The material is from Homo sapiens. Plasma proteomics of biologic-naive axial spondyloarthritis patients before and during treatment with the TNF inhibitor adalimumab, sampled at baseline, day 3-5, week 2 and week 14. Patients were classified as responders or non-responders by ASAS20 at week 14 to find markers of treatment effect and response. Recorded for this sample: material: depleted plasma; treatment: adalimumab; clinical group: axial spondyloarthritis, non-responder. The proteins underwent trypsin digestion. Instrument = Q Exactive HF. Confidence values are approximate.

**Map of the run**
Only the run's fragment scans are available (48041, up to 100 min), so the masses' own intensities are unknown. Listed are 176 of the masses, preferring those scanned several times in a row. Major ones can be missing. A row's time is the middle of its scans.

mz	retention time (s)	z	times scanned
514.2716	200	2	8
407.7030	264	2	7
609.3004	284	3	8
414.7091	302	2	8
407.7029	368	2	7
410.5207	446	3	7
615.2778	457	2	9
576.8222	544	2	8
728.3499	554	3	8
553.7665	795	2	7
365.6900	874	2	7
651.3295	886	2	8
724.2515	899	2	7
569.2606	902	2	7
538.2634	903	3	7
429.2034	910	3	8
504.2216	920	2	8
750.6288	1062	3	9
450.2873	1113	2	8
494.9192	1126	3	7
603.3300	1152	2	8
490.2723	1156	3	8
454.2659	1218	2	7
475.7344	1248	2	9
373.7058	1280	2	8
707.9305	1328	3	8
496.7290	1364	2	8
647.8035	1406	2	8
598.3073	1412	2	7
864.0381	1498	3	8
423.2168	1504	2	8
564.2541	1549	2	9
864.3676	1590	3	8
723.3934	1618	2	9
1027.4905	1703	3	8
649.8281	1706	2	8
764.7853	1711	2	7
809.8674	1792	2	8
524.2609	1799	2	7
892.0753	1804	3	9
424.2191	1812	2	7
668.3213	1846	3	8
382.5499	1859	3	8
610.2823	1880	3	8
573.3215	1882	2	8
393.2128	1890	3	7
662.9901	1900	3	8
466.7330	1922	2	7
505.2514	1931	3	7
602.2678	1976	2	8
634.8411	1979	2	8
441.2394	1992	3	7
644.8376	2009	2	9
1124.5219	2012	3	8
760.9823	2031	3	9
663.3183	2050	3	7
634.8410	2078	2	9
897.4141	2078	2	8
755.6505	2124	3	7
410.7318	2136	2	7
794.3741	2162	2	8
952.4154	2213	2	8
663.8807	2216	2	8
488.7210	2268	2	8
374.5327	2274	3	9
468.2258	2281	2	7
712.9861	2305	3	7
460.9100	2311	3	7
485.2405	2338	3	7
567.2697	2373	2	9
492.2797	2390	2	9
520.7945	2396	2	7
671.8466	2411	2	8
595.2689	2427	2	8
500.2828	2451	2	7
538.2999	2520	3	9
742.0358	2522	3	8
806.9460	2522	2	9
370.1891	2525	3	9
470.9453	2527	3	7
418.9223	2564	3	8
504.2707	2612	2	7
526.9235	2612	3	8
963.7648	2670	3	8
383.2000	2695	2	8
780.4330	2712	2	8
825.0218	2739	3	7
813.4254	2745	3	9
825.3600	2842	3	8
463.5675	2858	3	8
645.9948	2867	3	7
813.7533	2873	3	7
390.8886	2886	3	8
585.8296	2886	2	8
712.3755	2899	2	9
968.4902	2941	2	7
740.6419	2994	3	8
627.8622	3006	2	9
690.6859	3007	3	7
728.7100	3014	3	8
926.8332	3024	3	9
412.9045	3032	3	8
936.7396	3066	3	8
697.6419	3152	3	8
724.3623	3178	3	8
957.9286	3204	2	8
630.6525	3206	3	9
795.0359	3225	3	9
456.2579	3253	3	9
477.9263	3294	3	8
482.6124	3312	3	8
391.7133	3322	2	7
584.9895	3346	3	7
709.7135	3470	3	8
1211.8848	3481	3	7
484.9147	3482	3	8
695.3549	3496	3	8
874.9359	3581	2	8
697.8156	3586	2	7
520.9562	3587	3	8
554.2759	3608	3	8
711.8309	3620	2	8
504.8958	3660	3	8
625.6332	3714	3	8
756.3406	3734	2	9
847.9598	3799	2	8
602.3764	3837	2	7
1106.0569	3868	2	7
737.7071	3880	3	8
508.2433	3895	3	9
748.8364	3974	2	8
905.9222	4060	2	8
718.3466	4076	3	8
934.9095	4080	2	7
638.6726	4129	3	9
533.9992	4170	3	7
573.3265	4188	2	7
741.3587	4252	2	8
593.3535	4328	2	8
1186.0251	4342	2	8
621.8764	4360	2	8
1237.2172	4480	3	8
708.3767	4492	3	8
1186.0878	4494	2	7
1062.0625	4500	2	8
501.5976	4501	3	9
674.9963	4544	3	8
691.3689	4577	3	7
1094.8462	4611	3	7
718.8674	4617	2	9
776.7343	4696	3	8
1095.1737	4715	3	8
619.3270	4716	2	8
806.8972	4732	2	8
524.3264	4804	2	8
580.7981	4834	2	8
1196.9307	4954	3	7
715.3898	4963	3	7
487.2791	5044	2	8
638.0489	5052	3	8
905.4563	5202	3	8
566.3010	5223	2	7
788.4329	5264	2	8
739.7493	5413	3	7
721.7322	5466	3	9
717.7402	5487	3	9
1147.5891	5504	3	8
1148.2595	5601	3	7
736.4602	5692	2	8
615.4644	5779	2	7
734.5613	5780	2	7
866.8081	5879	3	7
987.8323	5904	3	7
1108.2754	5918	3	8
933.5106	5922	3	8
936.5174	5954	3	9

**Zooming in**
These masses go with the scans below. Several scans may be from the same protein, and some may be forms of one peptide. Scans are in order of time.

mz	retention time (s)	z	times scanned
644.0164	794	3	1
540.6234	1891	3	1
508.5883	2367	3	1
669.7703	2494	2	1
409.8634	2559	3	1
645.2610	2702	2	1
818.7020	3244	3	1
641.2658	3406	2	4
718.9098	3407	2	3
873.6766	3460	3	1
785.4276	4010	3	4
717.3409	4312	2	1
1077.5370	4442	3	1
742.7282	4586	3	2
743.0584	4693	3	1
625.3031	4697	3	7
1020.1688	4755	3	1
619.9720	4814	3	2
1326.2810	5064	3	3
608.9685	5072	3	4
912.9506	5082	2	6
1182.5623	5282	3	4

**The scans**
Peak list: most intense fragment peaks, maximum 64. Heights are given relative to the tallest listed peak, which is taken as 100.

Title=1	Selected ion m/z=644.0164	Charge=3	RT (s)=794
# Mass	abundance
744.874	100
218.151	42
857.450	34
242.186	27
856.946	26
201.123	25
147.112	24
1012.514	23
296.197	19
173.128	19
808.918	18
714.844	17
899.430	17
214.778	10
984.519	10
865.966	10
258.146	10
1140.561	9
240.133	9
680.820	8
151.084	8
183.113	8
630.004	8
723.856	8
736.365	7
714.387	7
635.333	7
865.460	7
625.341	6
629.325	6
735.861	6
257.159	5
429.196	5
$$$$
Best hit: VTIKPAPETEKRPQDAK, carrying a sodium ion in place of a proton (+21.982 Da) at an undetermined site
Probability correct: 0.40
Lower-ranked matches: something else (prob. 0.60)
From: Complement C3 (C3, P01024), if the peptide is right
Peak assignments:
  147.112 y1
  173.128 a2
  183.113 b2-H2O
  201.123 b2
  218.151 y2
  240.133 int(EK-H2O)
  242.186 int(IK)
  258.146 int(EK)
  296.197 b3-H2O
  735.861 y13-H2O++
  736.365 y6
  744.874 y13++
  808.918 y14++
  856.946 b15++
  857.450 b15++ 13C
  865.460 y15++
  865.966 y15++ 13C

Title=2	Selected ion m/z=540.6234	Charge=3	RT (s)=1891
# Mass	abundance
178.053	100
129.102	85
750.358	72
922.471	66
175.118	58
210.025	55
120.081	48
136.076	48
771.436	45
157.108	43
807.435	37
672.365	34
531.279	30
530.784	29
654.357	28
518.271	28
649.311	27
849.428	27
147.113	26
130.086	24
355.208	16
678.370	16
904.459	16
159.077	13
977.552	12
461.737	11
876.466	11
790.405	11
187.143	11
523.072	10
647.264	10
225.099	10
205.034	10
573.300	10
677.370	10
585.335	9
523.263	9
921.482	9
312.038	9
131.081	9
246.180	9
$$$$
Best hit: KGQGTLSVVTMYHAK
Probability correct: 0.99
From: Complement C3 (C3, P01024)
Peak assignments:
  129.102 y1-H2O
  130.086 y1-NH3
  136.076 immonium Y
  147.113 y1
  355.208 y3
  518.271 y4
  585.335 b6
  649.311 y5
  654.357 b7-H2O
  672.365 b7
  750.358 y6
  771.436 b8
  849.428 y7

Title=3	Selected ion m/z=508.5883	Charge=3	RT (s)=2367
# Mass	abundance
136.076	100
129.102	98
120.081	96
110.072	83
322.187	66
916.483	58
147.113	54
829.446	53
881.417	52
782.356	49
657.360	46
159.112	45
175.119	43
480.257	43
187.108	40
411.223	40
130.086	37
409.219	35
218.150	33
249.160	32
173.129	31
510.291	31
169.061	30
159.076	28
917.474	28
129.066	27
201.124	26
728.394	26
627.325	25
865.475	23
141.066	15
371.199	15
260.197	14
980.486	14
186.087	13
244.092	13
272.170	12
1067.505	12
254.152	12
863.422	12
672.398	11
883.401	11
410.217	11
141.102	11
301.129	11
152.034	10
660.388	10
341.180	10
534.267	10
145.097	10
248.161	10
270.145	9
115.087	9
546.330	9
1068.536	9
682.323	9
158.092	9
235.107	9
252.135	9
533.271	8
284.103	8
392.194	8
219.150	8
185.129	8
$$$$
Best hit: GQGTLSVVTM(ox)YH(ox)AK
Probability correct: 0.90
From: Complement C3 (C3, P01024)
Peak assignments:
  110.072 immonium H
  129.102 y1-H2O
  130.086 y1-NH3
  136.076 immonium Y
  147.113 y1
  158.092 a2
  169.061 b2-NH3
  186.087 b2
  201.124 y2-NH3
  218.150 y2
  371.199 y3
  534.267 y4
  782.356 y6
  881.417 y7
  916.483 y8-CH4SO
  980.486 y8

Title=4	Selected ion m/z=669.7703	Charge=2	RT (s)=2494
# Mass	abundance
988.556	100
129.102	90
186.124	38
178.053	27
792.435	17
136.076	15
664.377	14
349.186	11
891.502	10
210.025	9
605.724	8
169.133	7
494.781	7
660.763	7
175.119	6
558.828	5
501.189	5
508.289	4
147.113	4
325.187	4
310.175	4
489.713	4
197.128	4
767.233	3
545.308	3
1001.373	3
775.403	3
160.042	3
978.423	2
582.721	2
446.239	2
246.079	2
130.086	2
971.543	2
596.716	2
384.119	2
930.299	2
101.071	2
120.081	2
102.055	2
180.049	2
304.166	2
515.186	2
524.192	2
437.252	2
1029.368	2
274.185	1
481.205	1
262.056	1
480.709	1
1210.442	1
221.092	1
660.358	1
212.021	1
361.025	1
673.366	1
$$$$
Best hit: AC(cam)EPGVDYVYK and a calcium ion in place of two protons (+37.947 Da), position not fixed by the fragments
Probability correct: 0.40
Lower-ranked matches: something else (prob. 0.60)
From: Complement C3 (C3, P01024), if the peptide is right
Peak assignments:
  102.055 immonium E
  129.102 y1-H2O
  130.086 y1-NH3
  136.076 immonium Y
  147.113 y1
  310.175 y2
  480.709 y8-H2O++
  481.205 y8-NH3++
  489.713 y8++
  515.186 b5
  660.763 prec-H2O++
  767.233 b7
  930.299 b8
  978.423 y8
  1001.373 a9
  1029.368 b9

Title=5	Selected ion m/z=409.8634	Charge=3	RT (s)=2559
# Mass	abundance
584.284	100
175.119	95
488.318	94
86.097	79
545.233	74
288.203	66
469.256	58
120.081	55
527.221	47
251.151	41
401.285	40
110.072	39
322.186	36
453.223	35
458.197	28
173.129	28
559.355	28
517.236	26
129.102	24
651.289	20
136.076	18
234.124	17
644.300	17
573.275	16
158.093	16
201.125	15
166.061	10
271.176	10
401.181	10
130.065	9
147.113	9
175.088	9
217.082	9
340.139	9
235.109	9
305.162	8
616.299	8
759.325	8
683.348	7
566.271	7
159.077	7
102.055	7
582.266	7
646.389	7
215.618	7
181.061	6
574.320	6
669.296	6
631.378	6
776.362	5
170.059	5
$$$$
Best hit: RQ(deam)DGSVDFFR
Probability correct: 0.90
From: Ficolin-3 (FCN3, O75636)
Peak assignments:
  120.081 immonium F
  158.093 y1-NH3
  175.119 y1
  305.162 y2-NH3
  322.186 y2
  401.181 b3
  458.197 b4
  469.256 y3
  517.236 a5
  527.221 b5-H2O
  545.233 b5
  566.271 y4-H2O
  584.284 y4
  644.300 b6
  683.348 y5
  759.325 b7

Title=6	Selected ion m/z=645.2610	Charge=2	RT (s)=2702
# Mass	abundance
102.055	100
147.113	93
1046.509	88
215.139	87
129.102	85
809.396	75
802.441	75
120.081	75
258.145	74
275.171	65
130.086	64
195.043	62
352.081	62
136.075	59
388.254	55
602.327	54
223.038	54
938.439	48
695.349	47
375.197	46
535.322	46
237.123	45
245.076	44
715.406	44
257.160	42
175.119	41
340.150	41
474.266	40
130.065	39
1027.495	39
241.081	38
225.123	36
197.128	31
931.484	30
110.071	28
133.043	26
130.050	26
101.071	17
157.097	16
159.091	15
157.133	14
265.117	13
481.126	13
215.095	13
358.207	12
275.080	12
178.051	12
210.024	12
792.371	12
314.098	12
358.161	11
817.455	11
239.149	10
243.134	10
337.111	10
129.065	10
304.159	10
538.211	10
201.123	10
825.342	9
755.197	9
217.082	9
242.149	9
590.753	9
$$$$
Best hit: C(triox)AEENC(cam)FIQK
Probability correct: 0.85
Lower-ranked matches: something else (prob. 0.15)
From: Complement C3 (C3, P01024)
Peak assignments:
  101.071 immonium Q
  102.055 immonium E
  120.081 immonium F
  129.102 y1-H2O
  130.086 y1-NH3
  133.043 immonium C(cam)
  147.113 y1
  195.043 a2
  223.038 b2
  257.160 y2-H2O
  258.145 y2-NH3
  275.171 y2
  352.081 b3
  388.254 y3
  481.126 b4
  535.322 y4
  695.349 y5
  755.197 b6
  792.371 y6-NH3
  809.396 y6
  938.439 y7

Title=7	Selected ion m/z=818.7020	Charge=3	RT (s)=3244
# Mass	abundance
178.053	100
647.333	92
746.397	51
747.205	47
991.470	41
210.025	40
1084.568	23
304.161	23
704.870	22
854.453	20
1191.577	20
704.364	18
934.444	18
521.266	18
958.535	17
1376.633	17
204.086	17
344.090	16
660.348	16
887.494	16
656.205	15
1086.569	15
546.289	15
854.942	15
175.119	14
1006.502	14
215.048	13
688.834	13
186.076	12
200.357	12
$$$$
Best hit: C(pyrocam)AEENC(cam)FIQKSDDKVTLEER
Probability correct: 0.75
Lower-ranked matches: something else (prob. 0.25)
From: Complement C3 (C3, P01024), if the peptide is right
Peak assignments:
  175.119 y1
  215.048 b2
  304.161 y2
  344.090 b3
  546.289 y4
  647.333 y5
  660.348 y11++
  746.397 y6
  747.205 b6
  854.453 y14++
  991.470 y16++
  1191.577 y10

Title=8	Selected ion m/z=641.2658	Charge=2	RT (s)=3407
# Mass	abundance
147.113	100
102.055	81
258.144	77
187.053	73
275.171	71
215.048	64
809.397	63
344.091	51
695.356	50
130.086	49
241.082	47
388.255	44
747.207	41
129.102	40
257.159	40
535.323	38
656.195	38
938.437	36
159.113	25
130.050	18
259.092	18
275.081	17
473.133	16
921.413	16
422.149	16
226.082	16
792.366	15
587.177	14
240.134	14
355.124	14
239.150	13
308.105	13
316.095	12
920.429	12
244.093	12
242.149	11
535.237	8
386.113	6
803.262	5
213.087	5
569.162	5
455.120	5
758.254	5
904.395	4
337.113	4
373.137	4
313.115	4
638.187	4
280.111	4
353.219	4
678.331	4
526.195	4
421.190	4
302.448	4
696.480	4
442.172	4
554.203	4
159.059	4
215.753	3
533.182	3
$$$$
Compared with scan 6, this peptide measures about 7.99 Da lighter. Recurring here: scan 6's y1, y2, y3, y4, y5, y6 and y7. Shifted by that mass: that scan's b2 to 215.048, b3 to 344.091, b4 to 473.133, b6 to 747.207.
Best hit: C(pyrocam)AEENC(cam)FIQK
Probability correct: 0.75
Lower-ranked matches: something else (prob. 0.25)
From: Complement C3 (C3, P01024), if the peptide is right
Peak assignments:
  102.055 immonium E
  129.102 y1-H2O
  130.086 y1-NH3
  147.113 y1
  187.053 a2
  215.048 b2
  226.082 int(EN-H2O)
  241.082 int(EE-H2O)
  242.149 int(IQ)
  244.093 int(EN)
  257.159 y2-H2O
  258.144 y2-NH3
  259.092 int(EE)
  275.081 int(NC(cam))
  275.171 y2
  280.111 int(C(cam)F-CO)
  308.105 int(C(cam)F)
  316.095 a3
  344.091 b3
  355.124 int(EEN-H2O)
  373.137 int(EEN)
  388.255 y3
  421.190 int(C(cam)FI)
  422.149 int(NC(cam)F)
  455.120 b4-H2O
  473.133 b4
  535.237 int(NC(cam)FI)
  535.323 y4
  569.162 b5-H2O
  587.177 b5
  678.331 y5-NH3
  695.356 y5
  747.207 b6
  792.366 y6-NH3
  809.397 y6
  920.429 y7-H2O
  921.413 y7-NH3
  938.437 y7

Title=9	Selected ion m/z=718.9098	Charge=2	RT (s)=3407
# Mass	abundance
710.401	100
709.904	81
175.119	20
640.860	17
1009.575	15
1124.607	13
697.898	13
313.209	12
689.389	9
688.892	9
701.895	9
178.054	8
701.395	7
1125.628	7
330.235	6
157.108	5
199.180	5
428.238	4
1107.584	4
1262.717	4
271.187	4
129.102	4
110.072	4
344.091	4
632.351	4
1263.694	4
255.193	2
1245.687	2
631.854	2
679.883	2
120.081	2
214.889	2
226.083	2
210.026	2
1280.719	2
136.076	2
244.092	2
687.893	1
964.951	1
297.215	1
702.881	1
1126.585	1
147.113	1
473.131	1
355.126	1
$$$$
Best hit: RRDGYLFQLLR
Probability correct: 0.90
From: Histidine-rich glycoprotein (HRG, P04196)
Peak assignments:
  120.081 immonium F
  136.076 immonium Y
  157.108 y1-H2O
  175.119 y1
  313.209 b2
  428.238 b3
  631.854 b10++
  632.351 y10-NH3++
  640.860 y10++
  709.904 prec-H2O++
  710.401 prec-NH3++
  1009.575 y8
  1107.584 y9-NH3
  1124.607 y9
  1245.687 b10-NH3
  1262.717 b10
  1263.694 y10-NH3
  1280.719 y10

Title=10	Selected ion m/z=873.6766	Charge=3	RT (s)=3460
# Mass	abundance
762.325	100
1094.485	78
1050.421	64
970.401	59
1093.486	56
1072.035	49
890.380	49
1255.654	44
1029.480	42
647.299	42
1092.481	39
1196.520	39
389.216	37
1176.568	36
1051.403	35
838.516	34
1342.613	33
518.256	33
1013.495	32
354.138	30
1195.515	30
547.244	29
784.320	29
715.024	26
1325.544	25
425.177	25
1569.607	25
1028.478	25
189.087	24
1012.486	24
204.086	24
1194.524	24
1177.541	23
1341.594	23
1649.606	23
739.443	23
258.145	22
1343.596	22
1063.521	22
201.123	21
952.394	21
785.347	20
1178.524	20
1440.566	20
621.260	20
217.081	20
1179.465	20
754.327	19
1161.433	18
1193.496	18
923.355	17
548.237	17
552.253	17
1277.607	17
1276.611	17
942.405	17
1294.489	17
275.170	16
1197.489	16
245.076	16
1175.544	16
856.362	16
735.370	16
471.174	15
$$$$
Best hit: DTW(ox)VEHWPEEDEC(cam)QDEENQK
Probability correct: 0.70
Lower-ranked matches: something else (prob. 0.30)
From: Complement C3 (C3, P01024), if the peptide is right
Peak assignments:
  189.087 a2
  217.081 b2
  258.145 y2-NH3
  275.170 y2
  389.216 y3
  471.174 int(PEED)
  518.256 y4
  552.253 int(VEHW)
  647.299 y5
  762.325 y6
  784.320 b6
  890.380 y7
  942.405 a7
  952.394 b7-H2O
  970.401 b7
  1050.421 y8
  1051.403 b16++
  1161.433 y9-H2O
  1179.465 y9
  1196.520 b9
  1294.489 y10
  1325.544 b10
  1440.566 b11
  1569.607 b12
  1649.606 y13

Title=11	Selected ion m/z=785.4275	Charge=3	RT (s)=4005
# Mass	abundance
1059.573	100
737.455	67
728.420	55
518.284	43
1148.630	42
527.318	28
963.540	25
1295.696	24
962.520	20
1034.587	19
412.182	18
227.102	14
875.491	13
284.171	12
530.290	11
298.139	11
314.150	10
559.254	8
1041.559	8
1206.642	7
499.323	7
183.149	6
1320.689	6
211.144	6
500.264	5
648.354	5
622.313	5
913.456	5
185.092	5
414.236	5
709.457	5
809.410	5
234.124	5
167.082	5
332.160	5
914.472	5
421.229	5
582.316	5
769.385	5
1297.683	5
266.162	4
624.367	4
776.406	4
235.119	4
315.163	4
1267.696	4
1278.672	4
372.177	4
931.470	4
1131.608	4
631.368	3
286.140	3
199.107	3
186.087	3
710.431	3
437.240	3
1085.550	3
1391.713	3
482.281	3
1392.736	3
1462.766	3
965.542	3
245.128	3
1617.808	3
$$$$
Best hit: KGEVLPLPEANFPSFPLPHHK
Probability correct: 0.99
From: Histidine-rich glycoprotein (HRG, P04196)
Peak assignments:
  167.082 int(PS-H2O)
  183.149 int(LP-CO)
  185.092 int(PS)
  186.087 int(AN)
  199.107 b4-NH3++
  211.144 int(LP)
  227.102 int(PE)
  235.119 int(PH)
  245.128 int(FP)
  266.162 y2-H2O
  284.171 y2
  286.140 int(GEV)
  298.139 b3-NH3
  314.150 int(FPS-H2O)
  315.163 b3
  332.160 int(FPS)
  372.177 int(PHH)
  412.182 int(PEAN)
  414.236 b4
  421.229 y3
  437.240 int(PLPE)
  482.281 b9++
  499.323 a5
  518.284 y4
  527.318 b5
  530.290 y9++
  559.254 int(PEANF)
  582.316 int(PLPHH)
  624.367 b6
  631.368 y5
  648.354 b12++
  709.457 a7
  728.420 y6
  737.455 b7
  809.410 y14++
  875.491 y7
  914.472 y16++
  962.520 y8
  963.540 b9
  1034.587 b10
  1041.559 y9-H2O
  1059.573 y9
  1131.608 b11-NH3
  1148.630 b11
  1206.642 y10
  1267.696 a12
  1278.672 b12-NH3
  1295.696 b12
  1320.689 y11
  1391.713 y12
  1392.736 b13
  1462.766 b14-NH3
  1617.808 y14

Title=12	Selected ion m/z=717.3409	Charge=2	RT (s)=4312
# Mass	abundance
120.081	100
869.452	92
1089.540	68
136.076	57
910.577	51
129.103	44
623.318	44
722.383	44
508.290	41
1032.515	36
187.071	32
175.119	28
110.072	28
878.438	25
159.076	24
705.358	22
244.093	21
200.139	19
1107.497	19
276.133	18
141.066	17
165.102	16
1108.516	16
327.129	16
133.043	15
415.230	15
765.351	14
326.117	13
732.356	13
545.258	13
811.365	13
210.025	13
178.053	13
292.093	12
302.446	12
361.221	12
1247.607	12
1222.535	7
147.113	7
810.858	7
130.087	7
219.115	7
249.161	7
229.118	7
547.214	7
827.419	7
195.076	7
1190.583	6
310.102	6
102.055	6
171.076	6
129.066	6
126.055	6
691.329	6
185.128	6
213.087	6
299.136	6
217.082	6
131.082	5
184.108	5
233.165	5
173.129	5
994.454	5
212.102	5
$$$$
Best hit: GEGTGYFVDFSVR
Probability correct: 0.99
From: Histidine-rich glycoprotein (HRG, P04196)
Peak assignments:
  102.055 immonium E
  120.081 immonium F
  136.076 immonium Y
  159.076 a2
  175.119 y1
  187.071 b2
  244.093 b3
  327.129 b4-H2O
  361.221 y3
  508.290 y4
  547.214 b6-H2O
  623.318 y5
  705.358 y6-NH3
  722.383 y6
  811.365 b8
  869.452 y7
  1032.515 y8
  1089.540 y9
  1190.583 y10
  1247.607 y11

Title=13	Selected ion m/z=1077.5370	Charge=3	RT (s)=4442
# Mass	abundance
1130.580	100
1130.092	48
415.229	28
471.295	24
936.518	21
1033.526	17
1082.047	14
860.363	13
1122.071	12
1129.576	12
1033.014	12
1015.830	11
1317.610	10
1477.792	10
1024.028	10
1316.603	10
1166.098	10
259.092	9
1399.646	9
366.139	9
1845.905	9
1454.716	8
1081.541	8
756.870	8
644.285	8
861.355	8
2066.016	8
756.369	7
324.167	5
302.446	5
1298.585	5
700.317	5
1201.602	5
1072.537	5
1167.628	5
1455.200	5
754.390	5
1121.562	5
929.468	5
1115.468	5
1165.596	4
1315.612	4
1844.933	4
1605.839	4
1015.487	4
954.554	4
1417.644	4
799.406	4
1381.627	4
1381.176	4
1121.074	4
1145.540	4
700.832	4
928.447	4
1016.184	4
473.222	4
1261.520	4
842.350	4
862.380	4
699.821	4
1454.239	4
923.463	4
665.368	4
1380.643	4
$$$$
Best hit: VSHSEDDC(cam)LAFKVHQYFNVELIQPGAVK
Probability correct: 0.90
From: Complement C3 (C3, P01024)
Peak assignments:
  324.167 b3
  471.295 y5
  954.554 y9
  1015.487 y26+++
  1015.830 y26+++ 13C
  1261.520 b11
  1316.603 b22++
  1380.643 b23++
  1454.239 y25++
  1477.792 y13
  1605.839 y14

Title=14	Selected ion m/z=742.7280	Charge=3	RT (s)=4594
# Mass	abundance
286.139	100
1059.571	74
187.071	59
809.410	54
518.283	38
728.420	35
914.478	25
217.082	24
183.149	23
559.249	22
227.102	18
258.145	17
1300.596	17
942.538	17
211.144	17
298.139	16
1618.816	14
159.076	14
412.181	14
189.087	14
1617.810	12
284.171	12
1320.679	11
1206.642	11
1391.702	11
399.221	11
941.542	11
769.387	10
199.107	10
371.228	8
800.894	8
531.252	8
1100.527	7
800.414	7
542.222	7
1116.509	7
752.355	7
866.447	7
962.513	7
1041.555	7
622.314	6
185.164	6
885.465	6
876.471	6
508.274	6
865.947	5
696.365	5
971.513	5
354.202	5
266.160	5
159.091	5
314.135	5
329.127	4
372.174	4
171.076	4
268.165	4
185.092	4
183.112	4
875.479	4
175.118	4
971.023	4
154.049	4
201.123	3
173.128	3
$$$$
Relative to scan 11, the neutral mass is about 128.10 Da lighter. Recurring here: that scan's y8, y9, y10, y11, y12, y14, y14++ and y16++. Shifted by that mass: scan 11's b3 to 187.071 (b2 here), b4 to 286.139 (b3 here), b5 to 399.221 (b4 here).
Best hit: GEVLPLPEANFPSFPLPHHK
Probability correct: 0.99
From: Histidine-rich glycoprotein (HRG, P04196)
Peak assignments:
  159.076 a2
  183.149 int(LP-CO)
  185.092 int(PS)
  187.071 b2
  199.107 int(PE-CO)
  211.144 int(LP)
  227.102 int(PE)
  258.145 a3
  266.160 y2-H2O
  284.171 y2
  286.139 b3
  298.139 int(PEA)
  371.228 a4
  372.174 int(PHH)
  399.221 b4
  412.181 int(PEAN)
  508.274 int(PLPEA)
  518.283 y4
  559.249 int(PEANF)
  622.314 int(PLPEAN)
  696.365 y12++
  728.420 y6
  800.414 y14-H2O++
  800.894 y14-NH3++
  809.410 y14++
  865.947 y15++
  866.447 y15++ 13C
  875.479 y7
  914.478 y16++
  962.513 y8
  971.023 y17++
  1041.555 y9-H2O
  1059.571 y9
  1206.642 y10
  1320.679 y11
  1391.702 y12
  1617.810 y14
  1618.816 y14 13C

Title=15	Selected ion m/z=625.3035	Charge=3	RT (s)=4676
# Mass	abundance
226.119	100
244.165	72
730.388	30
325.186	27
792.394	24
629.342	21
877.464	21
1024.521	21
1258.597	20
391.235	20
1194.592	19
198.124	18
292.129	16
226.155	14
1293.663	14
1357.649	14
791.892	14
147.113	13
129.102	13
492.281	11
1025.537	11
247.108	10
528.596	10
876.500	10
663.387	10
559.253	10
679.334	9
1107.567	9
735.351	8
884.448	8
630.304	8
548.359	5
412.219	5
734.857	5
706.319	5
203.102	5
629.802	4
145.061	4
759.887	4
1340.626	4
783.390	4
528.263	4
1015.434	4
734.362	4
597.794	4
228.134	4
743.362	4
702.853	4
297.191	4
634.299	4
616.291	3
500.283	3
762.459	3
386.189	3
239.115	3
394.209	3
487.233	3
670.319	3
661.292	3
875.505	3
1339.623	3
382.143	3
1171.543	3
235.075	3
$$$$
Best hit: SGFPQVSM(ox)FFTHTFPK
Probability correct: 0.99
From: Histidine-rich glycoprotein (HRG, P04196)
Peak assignments:
  129.102 y1-H2O
  145.061 b2
  147.113 y1
  198.124 int(PQ-CO)
  226.119 int(PQ)
  226.155 y2-H2O
  228.134 int(QV)
  235.075 int(SM(ox))
  239.115 int(TH)
  244.165 y2
  292.129 b3
  325.186 int(PQV)
  382.143 int(SM(ox)F)
  391.235 y3
  412.219 int(PQVS)
  487.233 int(FTHT)
  492.281 y4
  528.263 y13+++
  559.253 int(PQVSM(ox))
  629.342 y5
  629.802 y10++
  670.319 y11-H2O++
  679.334 y11++
  706.319 int(PQVSM(ox)F)
  730.388 y6
  734.362 y12-H2O++
  734.857 y12-NH3++
  743.362 y12++
  759.887 y13-CH4SO++
  791.892 y13++
  792.394 y13++ 13C
  877.464 y7
  1024.521 y8
  1107.567 y9-CH4SO
  1171.543 y9
  1194.592 y10-CH4SO
  1258.597 y10
  1293.663 y11-CH4SO
  1340.626 y11-NH3
  1357.649 y11

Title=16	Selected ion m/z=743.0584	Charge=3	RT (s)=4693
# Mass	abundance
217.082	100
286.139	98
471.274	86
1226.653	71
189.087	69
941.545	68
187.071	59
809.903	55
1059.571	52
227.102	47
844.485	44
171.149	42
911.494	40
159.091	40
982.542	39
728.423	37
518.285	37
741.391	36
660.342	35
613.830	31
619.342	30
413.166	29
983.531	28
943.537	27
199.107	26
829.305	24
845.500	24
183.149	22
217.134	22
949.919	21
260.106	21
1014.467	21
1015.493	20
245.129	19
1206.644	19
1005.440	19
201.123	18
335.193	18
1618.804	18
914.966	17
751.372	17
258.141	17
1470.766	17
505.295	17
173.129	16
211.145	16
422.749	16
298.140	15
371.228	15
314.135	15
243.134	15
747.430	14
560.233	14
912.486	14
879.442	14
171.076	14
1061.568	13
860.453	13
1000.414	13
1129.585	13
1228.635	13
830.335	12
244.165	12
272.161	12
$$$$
Compared with scan 14, the neutral mass is about 0.99 Da heavier. Shared peaks include that scan's b2, b3, y4, y6, y9 and y10. Shifted by that mass, divided by the ion's charge: that scan's y14 to 1618.804, y14++ to 809.903, y16++ to 914.966.
Best hit: GEVLPLPEAN(deam)FPSFPLPHHK
Probability correct: 0.80
Lower-ranked matches: something else (prob. 0.20)
From: Histidine-rich glycoprotein (HRG, P04196), if the peptide is right
Peak assignments:
  187.071 b2
  258.141 a3
  286.139 b3
  298.140 int(PEA)
  413.166 int(PEAN(deam))
  518.285 y4
  560.233 int(PEAN(deam)F)
  728.423 y6
  809.903 y14++
  914.966 y16++
  1059.571 y9
  1206.644 y10
  1618.804 y14

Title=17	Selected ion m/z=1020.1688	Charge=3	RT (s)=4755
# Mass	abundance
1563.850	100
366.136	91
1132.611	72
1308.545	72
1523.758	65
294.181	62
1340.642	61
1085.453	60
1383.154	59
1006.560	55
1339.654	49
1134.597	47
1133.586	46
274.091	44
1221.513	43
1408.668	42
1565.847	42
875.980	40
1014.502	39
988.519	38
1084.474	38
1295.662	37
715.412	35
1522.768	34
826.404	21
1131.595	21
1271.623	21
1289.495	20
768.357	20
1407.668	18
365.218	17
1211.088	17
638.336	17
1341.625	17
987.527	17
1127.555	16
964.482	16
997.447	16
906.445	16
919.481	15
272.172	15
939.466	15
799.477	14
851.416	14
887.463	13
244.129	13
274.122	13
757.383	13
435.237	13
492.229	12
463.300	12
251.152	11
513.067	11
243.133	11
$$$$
Best hit: AFSDRN(deam)TLIIYLDKVSHSEDDC(cam)LAFK
Probability correct: 0.80
Lower-ranked matches: something else (prob. 0.20)
From: Complement C3 (C3, P01024), if the peptide is right
Peak assignments:
  294.181 y2
  365.218 y3
  492.229 int(C(cam)LAF)
  638.336 y5
  768.357 y13++
  875.980 b15++
  906.445 b8
  919.481 b16++
  997.447 y8
  1014.502 prec-NH3+++
  1084.474 y9
  1132.611 b10
  1133.586 y19++
  1211.088 b21++
  1221.513 y10
  1295.662 b11
  1308.545 y11
  1383.154 b24++
  1523.758 b13

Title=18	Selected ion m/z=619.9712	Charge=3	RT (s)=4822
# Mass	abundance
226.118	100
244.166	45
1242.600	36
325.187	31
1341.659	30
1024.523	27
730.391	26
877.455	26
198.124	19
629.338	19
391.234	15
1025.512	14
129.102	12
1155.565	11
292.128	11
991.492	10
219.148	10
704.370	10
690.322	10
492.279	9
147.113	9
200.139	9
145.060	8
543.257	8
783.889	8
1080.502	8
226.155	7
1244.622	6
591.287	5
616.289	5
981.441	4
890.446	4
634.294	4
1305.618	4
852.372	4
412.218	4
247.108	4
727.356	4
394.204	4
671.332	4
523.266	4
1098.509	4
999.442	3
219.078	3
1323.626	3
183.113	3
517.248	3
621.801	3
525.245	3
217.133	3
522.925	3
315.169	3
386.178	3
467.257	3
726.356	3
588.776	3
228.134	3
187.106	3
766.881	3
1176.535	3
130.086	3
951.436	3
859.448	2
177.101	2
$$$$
Against scan 15, the neutral mass is about 16.00 Da lighter. Shared peaks include that scan's y1, y2, y3, y4, y5, y6, y7 and y8. Shifted by that mass, divided by the ion's charge: that scan's y9 to 1155.565, y10 to 1242.600, y10++ to 621.801, y11 to 1341.659, y11++ to 671.332.
Best hit: SGFPQVSMFFTHTFPK
Probability correct: 0.99
From: Histidine-rich glycoprotein (HRG, P04196)
Peak assignments:
  129.102 y1-H2O
  130.086 y1-NH3
  145.060 b2
  147.113 y1
  187.106 int(VS)
  198.124 int(PQ-CO)
  200.139 int(QV-CO)
  219.078 int(SM)
  226.118 int(PQ)
  226.155 y2-H2O
  228.134 int(QV)
  244.166 y2
  292.128 b3
  315.169 y5++
  325.187 int(PQV)
  386.178 int(FTH)
  391.234 y3
  412.218 int(PQVS)
  492.279 y4
  517.248 b5
  543.257 int(PQVSM)
  621.801 y10++
  629.338 y5
  671.332 y11++
  690.322 int(PQVSMF)
  726.356 y12-H2O++
  730.391 y6
  783.889 y13++
  859.448 y7-H2O
  877.455 y7
  981.441 b9
  1024.523 y8
  1155.565 y9
  1242.600 y10
  1341.659 y11

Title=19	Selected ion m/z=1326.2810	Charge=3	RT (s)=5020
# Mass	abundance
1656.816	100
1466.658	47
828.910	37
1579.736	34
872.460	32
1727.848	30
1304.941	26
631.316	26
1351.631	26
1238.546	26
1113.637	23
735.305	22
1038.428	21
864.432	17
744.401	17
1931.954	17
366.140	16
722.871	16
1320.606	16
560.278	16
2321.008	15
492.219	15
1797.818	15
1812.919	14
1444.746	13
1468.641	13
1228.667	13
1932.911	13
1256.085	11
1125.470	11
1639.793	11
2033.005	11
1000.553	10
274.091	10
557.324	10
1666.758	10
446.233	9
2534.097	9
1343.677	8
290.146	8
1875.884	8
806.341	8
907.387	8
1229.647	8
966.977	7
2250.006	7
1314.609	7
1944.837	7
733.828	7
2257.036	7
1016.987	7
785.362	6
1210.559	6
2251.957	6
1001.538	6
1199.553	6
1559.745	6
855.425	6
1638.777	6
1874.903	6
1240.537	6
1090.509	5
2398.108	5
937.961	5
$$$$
Best hit: YRGDQDATMSILDISMM(ox)TGFAPDTDDLKQLANGVDR
Probability correct: 0.90
Lower-ranked matches: YRGDQDATMSILDISM(ox)MTGFAPDTDDLKQLANGVDR (prob. 0.10)
Same sequence; the site is what is uncertain.
From: Complement C3 (C3, P01024)
Peak assignments, taking the likeliest candidate:
  290.146 y2
  446.233 y4
  492.219 b4
  557.324 y10++
  560.278 y5
  631.316 y6
  722.871 y13++
  733.828 b13++
  735.305 b6
  744.401 y7
  806.341 b7
  828.910 y15++
  855.425 y8-NH3
  864.432 y16++
  872.460 y8
  907.387 b8
  937.961 y17++
  1000.553 y9
  1016.987 y19++
  1038.428 b9
  1090.509 y20++
  1113.637 y10
  1125.470 b10
  1199.553 y22++
  1228.667 y11
  1238.546 b11
  1256.085 y23++
  1304.941 prec-CH4SO+++
  1320.606 prec-NH3+++
  1343.677 y12
  1351.631 b12
  1444.746 y13
  1466.658 b13
  1559.745 y14
  1579.736 b14
  1638.777 y15-H2O
  1639.793 y15-NH3
  1656.816 y15
  1666.758 b15
  1727.848 y16
  1797.818 b16
  1874.903 y17
  1931.954 y18
  1944.837 b17
  2033.005 y19
  2250.006 b20
  2257.036 b21-CH4SO
  2321.008 b21
  2398.108 y22

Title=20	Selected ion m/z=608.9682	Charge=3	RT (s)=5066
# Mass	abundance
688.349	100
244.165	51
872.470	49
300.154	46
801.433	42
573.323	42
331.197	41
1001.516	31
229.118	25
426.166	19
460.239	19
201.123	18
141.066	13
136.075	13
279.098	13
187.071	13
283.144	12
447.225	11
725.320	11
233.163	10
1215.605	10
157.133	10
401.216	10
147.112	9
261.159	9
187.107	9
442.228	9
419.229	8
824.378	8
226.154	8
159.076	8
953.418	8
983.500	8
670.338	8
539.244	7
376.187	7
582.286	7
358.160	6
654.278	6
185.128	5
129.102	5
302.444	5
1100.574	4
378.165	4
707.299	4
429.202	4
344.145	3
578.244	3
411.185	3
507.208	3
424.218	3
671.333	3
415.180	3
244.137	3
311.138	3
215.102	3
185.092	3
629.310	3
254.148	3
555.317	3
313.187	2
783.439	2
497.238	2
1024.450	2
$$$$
Best hit: ADLFYDVEALDLESPK
Probability correct: 0.99
From: Histidine-rich glycoprotein (HRG, P04196)
Peak assignments:
  129.102 y1-H2O
  136.075 immonium Y
  147.112 y1
  157.133 int(AL-CO)
  159.076 a2
  185.092 int(SP)
  185.128 int(AL)
  187.071 b2
  187.107 int(DV-CO)
  201.123 int(DL-CO)
  215.102 int(DV)
  226.154 y2-H2O
  229.118 int(DL)
  233.163 int(LF-CO)
  244.165 y2
  261.159 int(LF)
  279.098 int(YD)
  283.144 int(FY-CO)
  300.154 b3
  311.138 int(FY)
  313.187 y3-H2O
  331.197 y3
  344.145 int(DVE)
  358.160 int(DLE)
  376.187 int(DLF)
  378.165 int(YDV)
  401.216 y7++
  415.180 int(DVEA)
  419.229 a4
  424.218 int(LFY)
  426.166 int(FYD)
  442.228 y4-H2O
  447.225 b4
  460.239 y4
  507.208 int(YDVE)
  555.317 y5-H2O
  573.323 y5
  670.338 y6-H2O
  688.349 y6
  707.299 b6-H2O
  725.320 b6
  801.433 y7
  824.378 b7
  872.470 y8
  953.418 b8
  983.500 y9-H2O
  1001.516 y9
  1024.450 b9
  1100.574 y10
  1215.605 y11

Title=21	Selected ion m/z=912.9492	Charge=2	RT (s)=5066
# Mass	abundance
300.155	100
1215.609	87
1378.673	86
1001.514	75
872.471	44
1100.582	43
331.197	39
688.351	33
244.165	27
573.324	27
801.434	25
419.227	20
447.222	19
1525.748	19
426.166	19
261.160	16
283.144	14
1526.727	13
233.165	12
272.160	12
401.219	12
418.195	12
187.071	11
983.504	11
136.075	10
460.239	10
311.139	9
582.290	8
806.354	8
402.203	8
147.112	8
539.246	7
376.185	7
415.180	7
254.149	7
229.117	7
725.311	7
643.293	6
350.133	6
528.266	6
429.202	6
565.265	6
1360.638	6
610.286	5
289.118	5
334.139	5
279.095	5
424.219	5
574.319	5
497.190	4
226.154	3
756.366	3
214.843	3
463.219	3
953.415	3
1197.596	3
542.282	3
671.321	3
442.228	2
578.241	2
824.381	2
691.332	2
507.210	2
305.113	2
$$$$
Same neutral mass as scan 20, at another charge and at about the same time. Shared peaks include that scan's y4, y5, y6, y7, y8, y9, y10 and y11.
Best hit: ADLFYDVEALDLESPK
Probability correct: 0.99
From: Histidine-rich glycoprotein (HRG, P04196)
Peak assignments:
  136.075 immonium Y
  147.112 y1
  187.071 b2
  226.154 y2-H2O
  229.117 int(DL)
  233.165 int(LF-CO)
  244.165 y2
  261.160 int(LF)
  272.160 a3
  279.095 int(YD)
  283.144 int(FY-CO)
  300.155 b3
  311.139 int(FY)
  331.197 y3
  376.185 int(DLF)
  415.180 int(DVEA)
  419.227 a4
  426.166 int(FYD)
  442.228 y4-H2O
  447.222 b4
  460.239 y4
  507.210 int(YDVE)
  539.246 int(DLFY)
  542.282 y10-NH3++
  573.324 y5
  582.290 a5
  610.286 b5
  671.321 y6-NH3
  688.351 y6
  725.311 b6
  801.434 y7
  824.381 b7
  872.471 y8
  953.415 b8
  983.504 y9-H2O
  1001.514 y9
  1100.582 y10
  1197.596 y11-H2O
  1215.609 y11
  1378.673 y12
  1525.748 y13

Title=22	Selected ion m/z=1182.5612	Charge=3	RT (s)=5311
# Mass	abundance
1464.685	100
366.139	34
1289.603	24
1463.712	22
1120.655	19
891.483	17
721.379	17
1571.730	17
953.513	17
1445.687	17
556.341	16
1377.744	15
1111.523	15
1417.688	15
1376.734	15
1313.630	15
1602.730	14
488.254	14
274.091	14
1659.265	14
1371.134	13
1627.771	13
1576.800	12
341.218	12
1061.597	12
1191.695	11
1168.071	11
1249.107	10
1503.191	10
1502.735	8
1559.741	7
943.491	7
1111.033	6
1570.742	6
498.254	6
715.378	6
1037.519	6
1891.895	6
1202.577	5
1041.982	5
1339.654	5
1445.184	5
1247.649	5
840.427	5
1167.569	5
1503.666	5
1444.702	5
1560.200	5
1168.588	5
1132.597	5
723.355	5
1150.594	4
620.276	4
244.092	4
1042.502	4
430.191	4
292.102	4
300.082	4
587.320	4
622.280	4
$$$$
Best hit: VQLSNDFDEYIM(ox)AIEQ(deam)TIKSGSDEVQVGQQR isolated at M+1
Probability correct: 0.90
From: Complement C3 (C3, P01024)
Peak assignments:
  341.218 b3
  430.191 int(LSND)
  488.254 y4
  587.320 y5
  715.378 y6
  943.491 y8
  1037.519 y19++
  1111.033 y20++
  1167.569 y21++
  1168.071 y21++ 13C
  1202.577 y11
  1249.107 y22++
  1289.603 y12
  1313.630 y23++
  1371.134 y24++
  1417.688 y13
  1602.730 y28++
  1659.265 y29++

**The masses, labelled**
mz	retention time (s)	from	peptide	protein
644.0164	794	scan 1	VTIKPAPETEKRPQDAK, carrying a sodium ion in place of a proton (+21.982 Da) at an undetermined site (only a guess)	C3, if the peptide is right
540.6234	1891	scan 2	KGQGTLSVVTMYHAK	C3
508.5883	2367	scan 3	GQGTLSVVTM(ox)YH(ox)AK	C3
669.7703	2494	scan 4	AC(cam)EPGVDYVYK, carrying a calcium ion in place of two protons (+37.947 Da) at an undetermined site (only a guess)	C3, if the peptide is right
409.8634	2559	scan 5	RQ(deam)DGSVDFFR	FCN3
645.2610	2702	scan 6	C(triox)AEENC(cam)FIQK	C3
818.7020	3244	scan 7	C(pyrocam)AEENC(cam)FIQKSDDKVTLEER (uncertain)	C3, if the peptide is right
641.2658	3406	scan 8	C(pyrocam)AEENC(cam)FIQK (uncertain)	C3, if the peptide is right
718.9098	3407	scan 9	RRDGYLFQLLR	HRG
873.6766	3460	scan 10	DTW(ox)VEHWPEEDEC(cam)QDEENQK (uncertain)	C3, if the peptide is right
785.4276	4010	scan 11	KGEVLPLPEANFPSFPLPHHK	HRG
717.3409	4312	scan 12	GEGTGYFVDFSVR	HRG
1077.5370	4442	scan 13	VSHSEDDC(cam)LAFKVHQYFNVELIQPGAVK	C3
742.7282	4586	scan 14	GEVLPLPEANFPSFPLPHHK	HRG
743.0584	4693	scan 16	GEVLPLPEAN(deam)FPSFPLPHHK (uncertain)	HRG, if the peptide is right
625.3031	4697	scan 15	SGFPQVSM(ox)FFTHTFPK	HRG
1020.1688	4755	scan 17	AFSDRN(deam)TLIIYLDKVSHSEDDC(cam)LAFK (uncertain)	C3, if the peptide is right
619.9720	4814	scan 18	SGFPQVSMFFTHTFPK	HRG
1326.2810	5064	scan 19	YRGDQDATMSILDISMM(ox)TGFAPDTDDLKQLANGVDR (site uncertain)	C3
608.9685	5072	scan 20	ADLFYDVEALDLESPK	HRG
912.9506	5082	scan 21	ADLFYDVEALDLESPK	HRG
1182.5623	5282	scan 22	VQLSNDFDEYIM(ox)AIEQ(deam)TIKSGSDEVQVGQQR isolated at M+1	C3

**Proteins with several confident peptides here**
- Scans 2, 3, 6, 13, 19 and 22: 6 peptides of Complement C3 (C3, P01024). These scans cover residues 1337-1351, 1392-1427, 1451-1478, 1513-1522 and 1552-1582 of its 1663 residues. Scans 1, 4, 7, 8, 10 and 17 may belong here too.
- Scans 9, 11, 12, 14, 15, 18, 20 and 21: 6 peptides of Histidine-rich glycoprotein (HRG, P04196). These scans cover residues 42-52, 189-201, 220-235, 466-486 and 510-525 of its 525 residues. Scan 16 may belong here too.